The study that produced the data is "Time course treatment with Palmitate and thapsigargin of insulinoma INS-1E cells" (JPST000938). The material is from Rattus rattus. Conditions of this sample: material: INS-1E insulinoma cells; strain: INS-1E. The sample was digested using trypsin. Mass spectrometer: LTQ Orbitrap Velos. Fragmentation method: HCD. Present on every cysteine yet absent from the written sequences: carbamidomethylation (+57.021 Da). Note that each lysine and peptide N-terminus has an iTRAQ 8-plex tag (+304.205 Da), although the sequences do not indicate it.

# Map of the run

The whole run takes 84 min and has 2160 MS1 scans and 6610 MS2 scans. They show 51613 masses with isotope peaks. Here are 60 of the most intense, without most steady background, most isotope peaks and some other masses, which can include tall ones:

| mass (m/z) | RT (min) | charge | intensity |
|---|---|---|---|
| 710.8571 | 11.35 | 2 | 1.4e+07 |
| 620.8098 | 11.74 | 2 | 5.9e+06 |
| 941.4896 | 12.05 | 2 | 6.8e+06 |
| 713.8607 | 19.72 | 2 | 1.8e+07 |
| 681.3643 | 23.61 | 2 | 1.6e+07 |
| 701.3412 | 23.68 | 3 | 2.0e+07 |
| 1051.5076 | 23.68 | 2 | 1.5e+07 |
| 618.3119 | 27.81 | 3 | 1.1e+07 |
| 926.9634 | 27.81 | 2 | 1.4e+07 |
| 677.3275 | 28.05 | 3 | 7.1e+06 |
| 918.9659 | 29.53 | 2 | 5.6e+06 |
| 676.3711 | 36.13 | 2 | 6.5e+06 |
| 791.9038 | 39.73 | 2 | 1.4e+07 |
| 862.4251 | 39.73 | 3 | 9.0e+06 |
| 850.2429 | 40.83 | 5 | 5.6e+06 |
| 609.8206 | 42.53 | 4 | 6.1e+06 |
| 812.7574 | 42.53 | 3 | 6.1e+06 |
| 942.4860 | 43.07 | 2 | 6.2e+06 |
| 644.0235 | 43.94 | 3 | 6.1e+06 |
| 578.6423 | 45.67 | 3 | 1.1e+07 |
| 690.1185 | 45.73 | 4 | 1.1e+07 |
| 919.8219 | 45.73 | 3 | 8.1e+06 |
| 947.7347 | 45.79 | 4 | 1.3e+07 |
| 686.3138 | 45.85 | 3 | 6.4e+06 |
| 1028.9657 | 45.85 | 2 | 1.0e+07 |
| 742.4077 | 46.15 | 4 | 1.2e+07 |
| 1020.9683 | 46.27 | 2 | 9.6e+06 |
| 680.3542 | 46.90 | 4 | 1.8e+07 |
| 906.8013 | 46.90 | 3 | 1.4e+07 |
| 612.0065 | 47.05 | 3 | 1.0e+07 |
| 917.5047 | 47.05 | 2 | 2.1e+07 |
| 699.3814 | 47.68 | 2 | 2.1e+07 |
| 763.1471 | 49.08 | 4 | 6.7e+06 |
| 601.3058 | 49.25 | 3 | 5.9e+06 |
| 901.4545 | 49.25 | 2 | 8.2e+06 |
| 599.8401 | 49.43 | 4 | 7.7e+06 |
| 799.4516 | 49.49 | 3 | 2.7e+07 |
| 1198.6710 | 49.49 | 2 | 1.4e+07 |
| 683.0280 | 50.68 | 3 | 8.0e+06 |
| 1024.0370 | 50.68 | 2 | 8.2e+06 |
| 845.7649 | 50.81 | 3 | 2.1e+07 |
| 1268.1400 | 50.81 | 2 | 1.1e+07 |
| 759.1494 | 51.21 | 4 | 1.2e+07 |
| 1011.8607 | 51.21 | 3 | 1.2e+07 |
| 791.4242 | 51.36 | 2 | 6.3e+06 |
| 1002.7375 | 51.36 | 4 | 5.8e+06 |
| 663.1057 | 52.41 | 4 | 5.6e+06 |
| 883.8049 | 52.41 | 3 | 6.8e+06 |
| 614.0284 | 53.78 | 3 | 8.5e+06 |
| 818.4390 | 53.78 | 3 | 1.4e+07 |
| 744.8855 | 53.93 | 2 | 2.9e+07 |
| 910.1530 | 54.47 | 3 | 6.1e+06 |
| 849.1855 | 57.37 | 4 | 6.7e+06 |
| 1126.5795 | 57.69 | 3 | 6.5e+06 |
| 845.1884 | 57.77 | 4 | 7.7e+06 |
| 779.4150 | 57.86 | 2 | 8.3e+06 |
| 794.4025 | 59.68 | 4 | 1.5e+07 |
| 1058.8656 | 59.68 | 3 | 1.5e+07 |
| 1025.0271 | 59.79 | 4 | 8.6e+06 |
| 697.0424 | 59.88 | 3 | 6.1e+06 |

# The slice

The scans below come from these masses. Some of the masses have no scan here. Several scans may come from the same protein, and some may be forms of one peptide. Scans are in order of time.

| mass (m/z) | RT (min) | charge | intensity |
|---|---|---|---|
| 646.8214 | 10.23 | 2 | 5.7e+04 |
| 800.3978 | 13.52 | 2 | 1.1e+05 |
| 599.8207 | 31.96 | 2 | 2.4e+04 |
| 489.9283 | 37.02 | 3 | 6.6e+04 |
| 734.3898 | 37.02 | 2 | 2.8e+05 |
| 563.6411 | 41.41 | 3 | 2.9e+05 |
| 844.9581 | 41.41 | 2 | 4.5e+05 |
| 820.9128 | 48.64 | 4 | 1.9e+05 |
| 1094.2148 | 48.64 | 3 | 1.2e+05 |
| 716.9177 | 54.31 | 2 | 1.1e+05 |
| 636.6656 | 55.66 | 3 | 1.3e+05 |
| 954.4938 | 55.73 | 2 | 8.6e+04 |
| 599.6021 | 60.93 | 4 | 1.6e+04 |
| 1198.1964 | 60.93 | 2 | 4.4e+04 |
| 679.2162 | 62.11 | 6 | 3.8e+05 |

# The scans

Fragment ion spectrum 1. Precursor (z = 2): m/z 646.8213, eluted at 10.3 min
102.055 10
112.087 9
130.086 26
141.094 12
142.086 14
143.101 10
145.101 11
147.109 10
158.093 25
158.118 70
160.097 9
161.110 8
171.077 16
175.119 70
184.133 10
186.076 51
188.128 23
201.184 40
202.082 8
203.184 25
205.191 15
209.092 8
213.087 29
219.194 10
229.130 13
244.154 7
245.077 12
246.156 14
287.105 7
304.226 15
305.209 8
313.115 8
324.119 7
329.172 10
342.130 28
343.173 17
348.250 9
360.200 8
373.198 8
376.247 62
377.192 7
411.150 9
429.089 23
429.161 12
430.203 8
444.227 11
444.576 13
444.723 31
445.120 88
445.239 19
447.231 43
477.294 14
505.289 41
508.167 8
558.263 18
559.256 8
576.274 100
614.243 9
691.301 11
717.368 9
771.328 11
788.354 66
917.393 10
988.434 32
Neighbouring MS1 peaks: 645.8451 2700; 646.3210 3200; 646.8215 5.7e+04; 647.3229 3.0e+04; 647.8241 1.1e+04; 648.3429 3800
Peak identities: {"immonium E": 102.055, "immonium R-NH3": 112.087, "y1-NH3": 158.093, "y1": 175.119, "int SN": 202.082, "int PD": 213.087, "y2-NH3": 229.130, "int DE": 245.077, "y2": 246.156, "intact tag": 305.209, "int EPD-H2O": 324.119, "int EPD": 342.130, "y3-NH3": 343.173, "y3": 360.200, "b1": 376.247, "int PDES": 429.161, "y4-NH3": 430.203, "y4": 447.231, "a2": 477.294, "b2": 505.289, "y5-H2O": 558.263, "y5": 576.274, "int PDESNA": 614.243, "y6": 691.301, "b4": 717.368, "y7-NH3": 771.328, "y7": 788.354, "y8": 917.393}
Matches:
#1 AEPDESNAR, 99%

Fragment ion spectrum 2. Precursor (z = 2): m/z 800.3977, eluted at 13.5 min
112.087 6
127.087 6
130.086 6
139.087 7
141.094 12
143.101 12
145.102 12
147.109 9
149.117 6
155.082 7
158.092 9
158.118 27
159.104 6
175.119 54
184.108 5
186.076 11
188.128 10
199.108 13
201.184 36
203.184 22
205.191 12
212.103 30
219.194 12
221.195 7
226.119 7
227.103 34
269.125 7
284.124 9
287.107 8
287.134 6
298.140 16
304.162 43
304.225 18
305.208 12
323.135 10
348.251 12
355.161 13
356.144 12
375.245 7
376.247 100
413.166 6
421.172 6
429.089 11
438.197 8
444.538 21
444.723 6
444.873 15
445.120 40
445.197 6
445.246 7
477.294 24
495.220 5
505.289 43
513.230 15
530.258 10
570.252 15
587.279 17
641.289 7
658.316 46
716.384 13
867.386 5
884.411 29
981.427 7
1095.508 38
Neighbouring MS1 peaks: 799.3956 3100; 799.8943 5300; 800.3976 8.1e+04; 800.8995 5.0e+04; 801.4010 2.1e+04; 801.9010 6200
Peak identities: {"immonium R-NH3": 112.087, "int GP-CO": 127.087, "int GP": 155.082, "y1-NH3": 158.092, "y1": 175.119, "int PN-CO": 184.108, "int EP-CO": 199.108, "int PN": 212.103, "int AGP": 226.119, "int EP": 227.103, "int GPE": 284.124, "y2-NH3": 287.134, "int PEA": 298.140, "y2": 304.162, "intact tag": 305.208, "a1": 348.251, "int PEAG": 355.161, "int PEE": 356.144, "b1": 376.247, "int GPEE": 413.166, "int EPNP": 438.197, "a2": 477.294, "b2": 505.289, "y4-NH3": 513.230, "y4": 530.258, "y5-NH3": 570.252, "y5": 587.279, "y6-NH3": 641.289, "y6": 658.316, "b4": 716.384, "y8-NH3": 867.386, "y8": 884.411, "y9-NH3": 981.427, "y10": 1095.508}
Matches:
#1 AEPNPEAGPEER, 99%

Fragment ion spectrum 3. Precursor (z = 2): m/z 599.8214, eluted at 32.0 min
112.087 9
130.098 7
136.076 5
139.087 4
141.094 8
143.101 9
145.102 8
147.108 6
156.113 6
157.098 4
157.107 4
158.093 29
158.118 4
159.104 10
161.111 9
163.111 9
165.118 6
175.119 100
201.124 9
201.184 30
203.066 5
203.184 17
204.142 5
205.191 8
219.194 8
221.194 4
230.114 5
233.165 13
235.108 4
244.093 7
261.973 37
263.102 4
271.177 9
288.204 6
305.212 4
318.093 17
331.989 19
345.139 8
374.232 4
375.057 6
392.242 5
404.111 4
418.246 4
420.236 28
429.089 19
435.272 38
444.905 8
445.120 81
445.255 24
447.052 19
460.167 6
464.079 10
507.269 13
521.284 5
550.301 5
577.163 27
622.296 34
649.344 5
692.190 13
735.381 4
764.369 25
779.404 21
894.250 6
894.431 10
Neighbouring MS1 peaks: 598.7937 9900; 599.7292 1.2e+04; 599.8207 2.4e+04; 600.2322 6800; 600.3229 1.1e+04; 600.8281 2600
Peak identities: {"immonium R-NH3": 112.087, "y1-H2O": 157.107, "y1-NH3": 158.093, "y1": 175.119, "y2-NH3": 271.177, "y2": 288.204, "intact tag": 305.212, "int TQD": 345.139, "a1": 392.242, "y3-NH3": 418.246, "b1": 420.236, "y3": 435.272, "b2": 521.284, "y4": 550.301, "b3": 649.344, "b4": 764.369, "y6": 779.404, "b5-NH3": 894.431}
Matches:
#1 DTQDFIR, 99%

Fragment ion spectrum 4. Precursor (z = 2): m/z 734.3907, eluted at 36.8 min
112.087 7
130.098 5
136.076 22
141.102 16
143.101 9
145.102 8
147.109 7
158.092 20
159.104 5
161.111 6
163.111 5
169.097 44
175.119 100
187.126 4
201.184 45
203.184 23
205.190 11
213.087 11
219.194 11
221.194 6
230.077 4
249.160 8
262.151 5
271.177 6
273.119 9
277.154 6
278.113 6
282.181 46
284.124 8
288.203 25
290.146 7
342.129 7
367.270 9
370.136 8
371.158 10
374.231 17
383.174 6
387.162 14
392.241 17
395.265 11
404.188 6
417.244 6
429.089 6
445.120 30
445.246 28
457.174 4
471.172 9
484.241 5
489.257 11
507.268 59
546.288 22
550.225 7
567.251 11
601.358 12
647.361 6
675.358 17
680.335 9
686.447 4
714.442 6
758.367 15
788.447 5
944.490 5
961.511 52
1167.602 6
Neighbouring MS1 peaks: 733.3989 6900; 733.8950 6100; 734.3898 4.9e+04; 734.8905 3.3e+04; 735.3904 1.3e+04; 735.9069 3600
Peak identities: {"immonium R-NH3": 112.087, "immonium Y": 136.076, "y1-NH3": 158.092, "y1": 175.119, "y2-NH3": 273.119, "int PAI": 282.181, "int DPA": 284.124, "y2": 290.146, "y3-NH3": 387.162, "b1": 392.241, "int PAIL": 395.265, "y3": 404.188, "b2-H2O": 489.257, "b2": 507.268, "y4-NH3": 550.225, "y4": 567.251, "a4": 647.361, "b4": 675.358, "y5": 680.335, "b5": 788.447, "y8-NH3": 944.490, "y8": 961.511}
Matches:
#1 SDPAILYNDR, 99%

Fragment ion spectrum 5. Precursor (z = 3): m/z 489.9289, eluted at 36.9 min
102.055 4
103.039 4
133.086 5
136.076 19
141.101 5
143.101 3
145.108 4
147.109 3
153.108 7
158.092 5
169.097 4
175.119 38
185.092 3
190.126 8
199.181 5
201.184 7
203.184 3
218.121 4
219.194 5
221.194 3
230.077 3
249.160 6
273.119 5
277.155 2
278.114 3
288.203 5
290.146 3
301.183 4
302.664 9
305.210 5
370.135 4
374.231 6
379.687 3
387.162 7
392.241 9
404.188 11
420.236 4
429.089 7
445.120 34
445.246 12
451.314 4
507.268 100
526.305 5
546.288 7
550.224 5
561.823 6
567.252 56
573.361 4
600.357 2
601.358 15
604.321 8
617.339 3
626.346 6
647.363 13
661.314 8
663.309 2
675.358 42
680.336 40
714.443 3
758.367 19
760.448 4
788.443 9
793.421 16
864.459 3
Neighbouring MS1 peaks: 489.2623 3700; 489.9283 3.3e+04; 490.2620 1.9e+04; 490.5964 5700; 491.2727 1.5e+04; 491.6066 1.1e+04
The same neutral mass as scan 4, in a different charge state and at about the same time. Shared peaks include scan 4's b2, b4, b5, y1, y2, y3, y4 and y5.
Peak identities: {"immonium Y": 136.076, "int PA-CO": 141.101, "y1-NH3": 158.092, "int PA": 169.097, "y1": 175.119, "int ND": 230.077, "int LY-CO": 249.160, "y2-NH3": 273.119, "int LY": 277.155, "int YN": 278.114, "y2": 290.146, "intact tag": 305.210, "y3-NH3": 387.162, "b1": 392.241, "y3": 404.188, "b2": 507.268, "y4-NH3": 550.224, "y4": 567.252, "b3": 604.321, "a4": 647.363, "y5-NH3": 663.309, "b4": 675.358, "y5": 680.336, "a5": 760.448, "b5": 788.443, "y6": 793.421, "y7": 864.459}
Matches:
#1 SDPAILYNDR, 99%

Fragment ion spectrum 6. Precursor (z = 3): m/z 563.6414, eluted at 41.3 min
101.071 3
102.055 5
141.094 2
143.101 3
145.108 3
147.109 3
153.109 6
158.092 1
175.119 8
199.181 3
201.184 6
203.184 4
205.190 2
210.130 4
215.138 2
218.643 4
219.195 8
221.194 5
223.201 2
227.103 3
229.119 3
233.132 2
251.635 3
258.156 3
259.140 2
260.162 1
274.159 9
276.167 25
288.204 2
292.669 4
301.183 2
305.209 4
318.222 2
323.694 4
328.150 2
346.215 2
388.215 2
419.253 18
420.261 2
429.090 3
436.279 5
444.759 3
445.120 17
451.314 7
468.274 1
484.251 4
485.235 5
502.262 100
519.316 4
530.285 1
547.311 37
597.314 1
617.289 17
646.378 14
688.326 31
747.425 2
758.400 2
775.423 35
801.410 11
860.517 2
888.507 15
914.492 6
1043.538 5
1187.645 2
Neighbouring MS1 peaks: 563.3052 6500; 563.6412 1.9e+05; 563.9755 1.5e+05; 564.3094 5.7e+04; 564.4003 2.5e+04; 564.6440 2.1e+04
Peak identities: {"immonium Q": 101.071, "immonium E": 102.055, "y1-NH3": 158.092, "y1": 175.119, "int PE": 227.103, "int VE": 229.119, "y4++": 251.635, "y2-H2O": 258.156, "y2-NH3": 259.140, "y2": 276.167, "intact tag": 305.209, "int PET": 328.150, "b1": 419.253, "b1 13C": 420.261, "y4-H2O": 484.251, "y4-NH3": 485.235, "y4": 502.262, "a2": 519.316, "b2-NH3": 530.285, "b2": 547.311, "y5": 617.289, "b3": 646.378, "y6": 688.326, "a4": 747.425, "b4-NH3": 758.400, "b4": 775.423, "y7": 801.410, "a5": 860.517, "b5": 888.507, "y8": 914.492, "y9": 1043.538, "b8": 1187.645}
Matches:
#1 NQVELIADPETR, 99%

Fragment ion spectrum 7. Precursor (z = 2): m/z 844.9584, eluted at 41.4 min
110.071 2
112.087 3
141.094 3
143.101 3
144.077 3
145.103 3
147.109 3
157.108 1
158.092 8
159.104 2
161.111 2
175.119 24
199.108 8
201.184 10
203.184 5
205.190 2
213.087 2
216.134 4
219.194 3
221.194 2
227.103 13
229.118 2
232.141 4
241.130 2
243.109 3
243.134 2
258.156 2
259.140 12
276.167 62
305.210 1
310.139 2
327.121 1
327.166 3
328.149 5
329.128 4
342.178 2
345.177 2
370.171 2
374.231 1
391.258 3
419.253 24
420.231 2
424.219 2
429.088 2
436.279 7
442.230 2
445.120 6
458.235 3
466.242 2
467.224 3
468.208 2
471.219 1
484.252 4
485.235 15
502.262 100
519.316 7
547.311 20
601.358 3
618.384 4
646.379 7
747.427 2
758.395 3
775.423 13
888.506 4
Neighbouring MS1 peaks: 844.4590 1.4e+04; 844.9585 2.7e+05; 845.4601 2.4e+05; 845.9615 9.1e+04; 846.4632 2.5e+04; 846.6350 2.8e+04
The same neutral mass as scan 6, in a different charge state and at about the same time. The peaks in common include scan 6's b1, b2, b3, b4, b5, y1, y2 and y4.
Peak identities: {"immonium R-NH3": 112.087, "y1-H2O": 157.108, "y1-NH3": 158.092, "y1": 175.119, "int PE-CO": 199.108, "int DP": 213.087, "int PE": 227.103, "int VE": 229.118, "int EL": 243.134, "y2-H2O": 258.156, "y2-NH3": 259.140, "y2": 276.167, "intact tag": 305.210, "int PET-H2O": 310.139, "int PET": 328.149, "a1": 391.258, "b1": 419.253, "y4-H2O": 484.252, "y4-NH3": 485.235, "y4": 502.262, "a2": 519.316, "b2": 547.311, "a3": 618.384, "b3": 646.379, "a4": 747.427, "b4-NH3": 758.395, "b4": 775.423, "b5": 888.506}
Matches:
#1 NQVELIADPETR, 99%

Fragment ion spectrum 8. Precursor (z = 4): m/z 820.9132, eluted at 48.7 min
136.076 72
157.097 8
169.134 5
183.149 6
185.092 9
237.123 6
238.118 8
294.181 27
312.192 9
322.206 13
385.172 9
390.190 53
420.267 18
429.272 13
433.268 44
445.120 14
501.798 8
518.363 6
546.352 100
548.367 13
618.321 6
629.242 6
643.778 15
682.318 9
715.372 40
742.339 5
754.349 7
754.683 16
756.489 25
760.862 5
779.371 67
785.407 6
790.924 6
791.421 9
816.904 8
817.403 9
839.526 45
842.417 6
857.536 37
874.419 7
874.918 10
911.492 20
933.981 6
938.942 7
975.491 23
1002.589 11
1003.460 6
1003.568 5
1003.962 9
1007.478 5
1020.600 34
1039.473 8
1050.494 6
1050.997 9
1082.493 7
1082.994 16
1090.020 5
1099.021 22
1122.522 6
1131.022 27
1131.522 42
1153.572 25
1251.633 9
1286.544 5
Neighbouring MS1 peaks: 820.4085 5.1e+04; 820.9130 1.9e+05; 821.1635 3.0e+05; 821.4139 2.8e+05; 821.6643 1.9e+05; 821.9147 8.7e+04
Peak identities: {"immonium Y": 136.076, "int PS-CO": 157.097, "int PS": 185.092, "int PVP": 294.181, "int PIT": 312.192, "int PSAE": 385.172, "y7++": 390.190, "b1": 433.268, "a2": 518.363, "b2": 546.352, "y6-CH4SO": 618.321, "int PSAEED": 629.242, "y6": 682.318, "y7-CH4SO": 715.372, "y21+++": 754.349, "y21+++ 13C": 754.683, "b4": 756.489, "y7": 779.371, "y15++": 816.904, "y15++ 13C": 817.403, "b5-H2O": 839.526, "y16-CH4SO++": 842.417, "b5": 857.536, "y16++": 874.419, "y16++ 13C": 874.918, "y9-CH4SO": 911.492, "y17++": 938.942, "y9": 975.491, "b6-H2O": 1002.589, "y18++": 1003.460, "b6-NH3": 1003.568, "y18++ 13C": 1003.962, "b6": 1020.600, "y20-CH4SO++": 1050.494, "y20-CH4SO++ 13C": 1050.997, "y20++": 1082.493, "y20++ 13C": 1082.994, "y21-CH4SO++": 1099.021, "y21++": 1131.022, "y21++ 13C": 1131.522, "b18++": 1153.572, "b20++": 1251.633}
Matches:
#1 QLPITYPSAEEDLASRDDPVPSAM(ox)TTR, 99%

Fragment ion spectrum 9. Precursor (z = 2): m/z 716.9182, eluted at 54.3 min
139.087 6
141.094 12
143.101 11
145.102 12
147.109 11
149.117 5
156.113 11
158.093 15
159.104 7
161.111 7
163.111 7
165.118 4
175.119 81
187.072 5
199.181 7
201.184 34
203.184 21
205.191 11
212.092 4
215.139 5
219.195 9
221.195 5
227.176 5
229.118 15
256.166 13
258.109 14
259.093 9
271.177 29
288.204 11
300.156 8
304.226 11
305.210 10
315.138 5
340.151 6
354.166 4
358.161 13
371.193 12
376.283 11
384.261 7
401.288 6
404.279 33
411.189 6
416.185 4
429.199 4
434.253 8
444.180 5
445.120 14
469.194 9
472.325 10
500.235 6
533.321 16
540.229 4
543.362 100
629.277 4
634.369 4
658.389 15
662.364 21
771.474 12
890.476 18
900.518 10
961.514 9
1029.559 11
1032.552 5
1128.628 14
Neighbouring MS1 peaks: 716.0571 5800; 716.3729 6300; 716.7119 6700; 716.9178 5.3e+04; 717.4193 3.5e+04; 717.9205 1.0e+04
Peak identities: {"y1-NH3": 158.093, "y1": 175.119, "int DA": 187.072, "int IL-CO": 199.181, "int IL": 227.176, "int ID": 229.118, "int AAI": 256.166, "int DAA": 258.109, "int EE": 259.093, "y2-NH3": 271.177, "y2": 288.204, "int IDA": 300.156, "intact tag": 305.210, "int EID-H2O": 340.151, "int EID": 358.161, "int IDAA": 371.193, "a1": 376.283, "y3-NH3": 384.261, "y3": 401.288, "b1": 404.279, "int EIDA": 429.199, "y4": 472.325, "b2": 533.321, "y5": 543.362, "a3": 634.369, "y6": 658.389, "b3": 662.364, "y7": 771.474, "b5": 890.476, "y8": 900.518, "b6": 961.514, "y9": 1029.559, "b7": 1032.552}
Matches:
#1 VEEIDAAILR, 99%

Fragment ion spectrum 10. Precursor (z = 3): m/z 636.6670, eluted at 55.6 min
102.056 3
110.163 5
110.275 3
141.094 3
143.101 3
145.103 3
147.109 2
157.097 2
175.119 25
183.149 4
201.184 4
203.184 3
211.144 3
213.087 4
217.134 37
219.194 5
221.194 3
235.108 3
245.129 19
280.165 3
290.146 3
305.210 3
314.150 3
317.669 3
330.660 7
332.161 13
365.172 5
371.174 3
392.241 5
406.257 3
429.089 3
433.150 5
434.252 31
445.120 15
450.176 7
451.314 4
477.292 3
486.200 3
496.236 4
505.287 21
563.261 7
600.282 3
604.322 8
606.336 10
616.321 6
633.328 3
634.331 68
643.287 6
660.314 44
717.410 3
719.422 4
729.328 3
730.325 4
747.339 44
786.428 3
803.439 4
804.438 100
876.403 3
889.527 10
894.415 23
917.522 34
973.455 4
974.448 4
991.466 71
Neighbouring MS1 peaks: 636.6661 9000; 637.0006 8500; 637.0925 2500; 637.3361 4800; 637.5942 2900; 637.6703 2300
Peak identities: {"immonium E": 102.056, "y1": 175.119, "int LP-CO": 183.149, "int LP": 211.144, "int PF-CO": 217.134, "int FS": 235.108, "int PF": 245.129, "y2": 290.146, "intact tag": 305.210, "int PFS-H2O": 314.150, "y5++": 330.660, "int PFS": 332.161, "y6-H2O++": 365.172, "int PLC": 371.174, "a1": 406.257, "y3-NH3": 433.150, "b1": 434.252, "y3": 450.176, "a2": 477.292, "int PLCD": 486.200, "y8++": 496.236, "b2": 505.287, "y4": 563.261, "a3": 606.336, "b3-H2O": 616.321, "b3": 634.331, "y5-NH3": 643.287, "y5": 660.314, "y6-H2O": 729.328, "y6-NH3": 730.325, "y6": 747.339, "b5-H2O": 786.428, "b5": 804.438, "y7-H2O": 876.403, "a6": 889.527, "y7": 894.415, "b6": 917.522, "y8-H2O": 973.455, "y8-NH3": 974.448, "y8": 991.466}
Matches:
#1 EAELGLPFSPLCDR, 99%

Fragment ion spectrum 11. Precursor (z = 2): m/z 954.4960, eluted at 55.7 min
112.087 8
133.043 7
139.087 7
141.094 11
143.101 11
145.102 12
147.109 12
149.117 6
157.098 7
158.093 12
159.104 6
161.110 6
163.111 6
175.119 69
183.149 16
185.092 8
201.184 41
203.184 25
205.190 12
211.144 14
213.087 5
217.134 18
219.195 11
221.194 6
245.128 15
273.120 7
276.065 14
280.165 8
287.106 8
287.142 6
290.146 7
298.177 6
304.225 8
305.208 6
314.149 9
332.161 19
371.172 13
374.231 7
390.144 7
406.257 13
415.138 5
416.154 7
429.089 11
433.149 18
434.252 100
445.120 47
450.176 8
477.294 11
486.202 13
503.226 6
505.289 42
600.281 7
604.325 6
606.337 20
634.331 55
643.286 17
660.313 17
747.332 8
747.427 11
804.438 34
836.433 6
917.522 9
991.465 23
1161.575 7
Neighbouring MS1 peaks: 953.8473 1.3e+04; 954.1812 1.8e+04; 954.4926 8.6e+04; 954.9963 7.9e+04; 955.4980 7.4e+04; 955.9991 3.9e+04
Same neutral mass as scan 10, at another charge and at about the same time. The peaks in common include that scan's b5, b6, y1, y2, y3, y5, y6 and y8.
Peak identities: {"immonium R-NH3": 112.087, "immonium C(cam)": 133.043, "int SP-CO": 157.098, "y1-NH3": 158.093, "y1": 175.119, "int LP-CO": 183.149, "int SP": 185.092, "int LP": 211.144, "int PF-CO": 217.134, "int PF": 245.128, "y2-NH3": 273.120, "int CD": 276.065, "int SPL-H2O": 280.165, "y2": 290.146, "int SPL": 298.177, "intact tag": 305.208, "int PFS-H2O": 314.149, "int PFS": 332.161, "int PLC": 371.172, "a1": 406.257, "y3-NH3": 433.149, "b1": 434.252, "y3": 450.176, "a2": 477.294, "int PLCD": 486.202, "b2": 505.289, "a3": 606.337, "b3": 634.331, "y5-NH3": 643.286, "y5": 660.313, "y6": 747.332, "b4": 747.427, "b5": 804.438, "b6": 917.522, "y8": 991.465, "y10": 1161.575}
Matches:
#1 EAELGLPFSPLCDR, 99%

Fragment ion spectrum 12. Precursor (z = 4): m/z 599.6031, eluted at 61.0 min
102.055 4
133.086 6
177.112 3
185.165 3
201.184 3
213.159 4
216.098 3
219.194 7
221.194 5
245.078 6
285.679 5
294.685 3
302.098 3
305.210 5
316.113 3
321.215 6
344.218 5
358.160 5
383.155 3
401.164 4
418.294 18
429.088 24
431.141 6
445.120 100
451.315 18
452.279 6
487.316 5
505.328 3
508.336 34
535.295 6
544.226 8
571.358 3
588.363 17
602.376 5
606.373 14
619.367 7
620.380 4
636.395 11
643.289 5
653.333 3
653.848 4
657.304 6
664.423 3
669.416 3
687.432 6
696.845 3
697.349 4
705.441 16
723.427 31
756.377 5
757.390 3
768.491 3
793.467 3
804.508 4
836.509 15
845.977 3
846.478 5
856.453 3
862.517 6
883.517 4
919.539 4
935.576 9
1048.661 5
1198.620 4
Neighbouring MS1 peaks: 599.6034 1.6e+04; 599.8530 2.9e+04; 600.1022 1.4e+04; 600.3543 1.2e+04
Peak identities: {"immonium E": 102.055, "int IV-CO": 185.165, "int IV": 213.159, "int SQ": 216.098, "int DE": 245.078, "int DAD": 302.098, "intact tag": 305.210, "int ADE": 316.113, "int DEI": 358.160, "int VDAD": 401.164, "b1": 418.294, "int DADE": 431.141, "y1": 451.315, "b2-H2O": 487.316, "b2": 505.328, "y2": 508.336, "b3-H2O": 588.363, "b3": 606.373, "y3-NH3": 619.367, "y3-NH3 13C": 620.380, "y3": 636.395, "b4-H2O": 687.432, "b4": 705.441, "y4": 723.427, "b5": 804.508, "y5": 836.509, "y13++": 845.977, "y13++ 13C": 846.478, "b6": 919.539, "y6": 935.576, "y7": 1048.661}
Matches:
#1 LSTVVDADEIIVLSQGK, 99%

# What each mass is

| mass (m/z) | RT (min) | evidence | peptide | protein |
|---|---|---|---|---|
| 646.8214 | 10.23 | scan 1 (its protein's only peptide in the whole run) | AEPDESNAR | Ube2n (rests on one peptide) |
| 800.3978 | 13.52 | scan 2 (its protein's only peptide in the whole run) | AEPNPEAGPEER | Dgkz (rests on one peptide) |
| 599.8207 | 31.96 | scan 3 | DTQDFIR | Dst |
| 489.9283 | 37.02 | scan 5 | SDPAILYNDR | Pde1c |
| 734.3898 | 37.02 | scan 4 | SDPAILYNDR | Pde1c |
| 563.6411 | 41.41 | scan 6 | NQVELIADPETR | Pnkp |
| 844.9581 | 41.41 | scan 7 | NQVELIADPETR | Pnkp |
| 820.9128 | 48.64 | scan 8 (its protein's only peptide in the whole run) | QLPITYPSAEEDLASRDDPVPSAM(ox)TTR | Phc3 (rests on one peptide) |
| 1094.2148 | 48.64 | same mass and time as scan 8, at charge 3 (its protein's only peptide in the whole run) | QLPITYPSAEEDLASRDDPVPSAM(ox)TTR | Phc3 (rests on one peptide) |
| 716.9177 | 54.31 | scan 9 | VEEIDAAILR | Dst |
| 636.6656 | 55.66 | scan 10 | EAELGLPFSPLCDR | Pde1c (or a close relative) |
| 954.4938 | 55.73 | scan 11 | EAELGLPFSPLCDR | Pde1c (or a close relative) |
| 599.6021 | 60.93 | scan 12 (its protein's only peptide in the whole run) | LSTVVDADEIIVLSQGK | Abcb7 (rests on one peptide) |
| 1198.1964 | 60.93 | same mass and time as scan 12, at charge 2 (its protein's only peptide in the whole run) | LSTVVDADEIIVLSQGK | Abcb7 (rests on one peptide) |
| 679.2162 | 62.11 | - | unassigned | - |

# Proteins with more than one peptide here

- Scans 3 and 9: 2 peptides of Dystonin (Dst, A0A8I5ZQD4, Rattus norvegicus). These scans cover residues 5913-5922 and 6269-6275 of its 7701 residues.
- Scans 4, 5, 10 and 11: 2 peptides of Dual specificity calcium/calmodulin-dependent 3',5'-cyclic nucleotide phosphodiesterase 1C (Pde1c, Q63421, Rattus norvegicus). These scans cover residues 345-354 and 465-478 of its 768 residues. 1 of the peptides could also come from a close relative.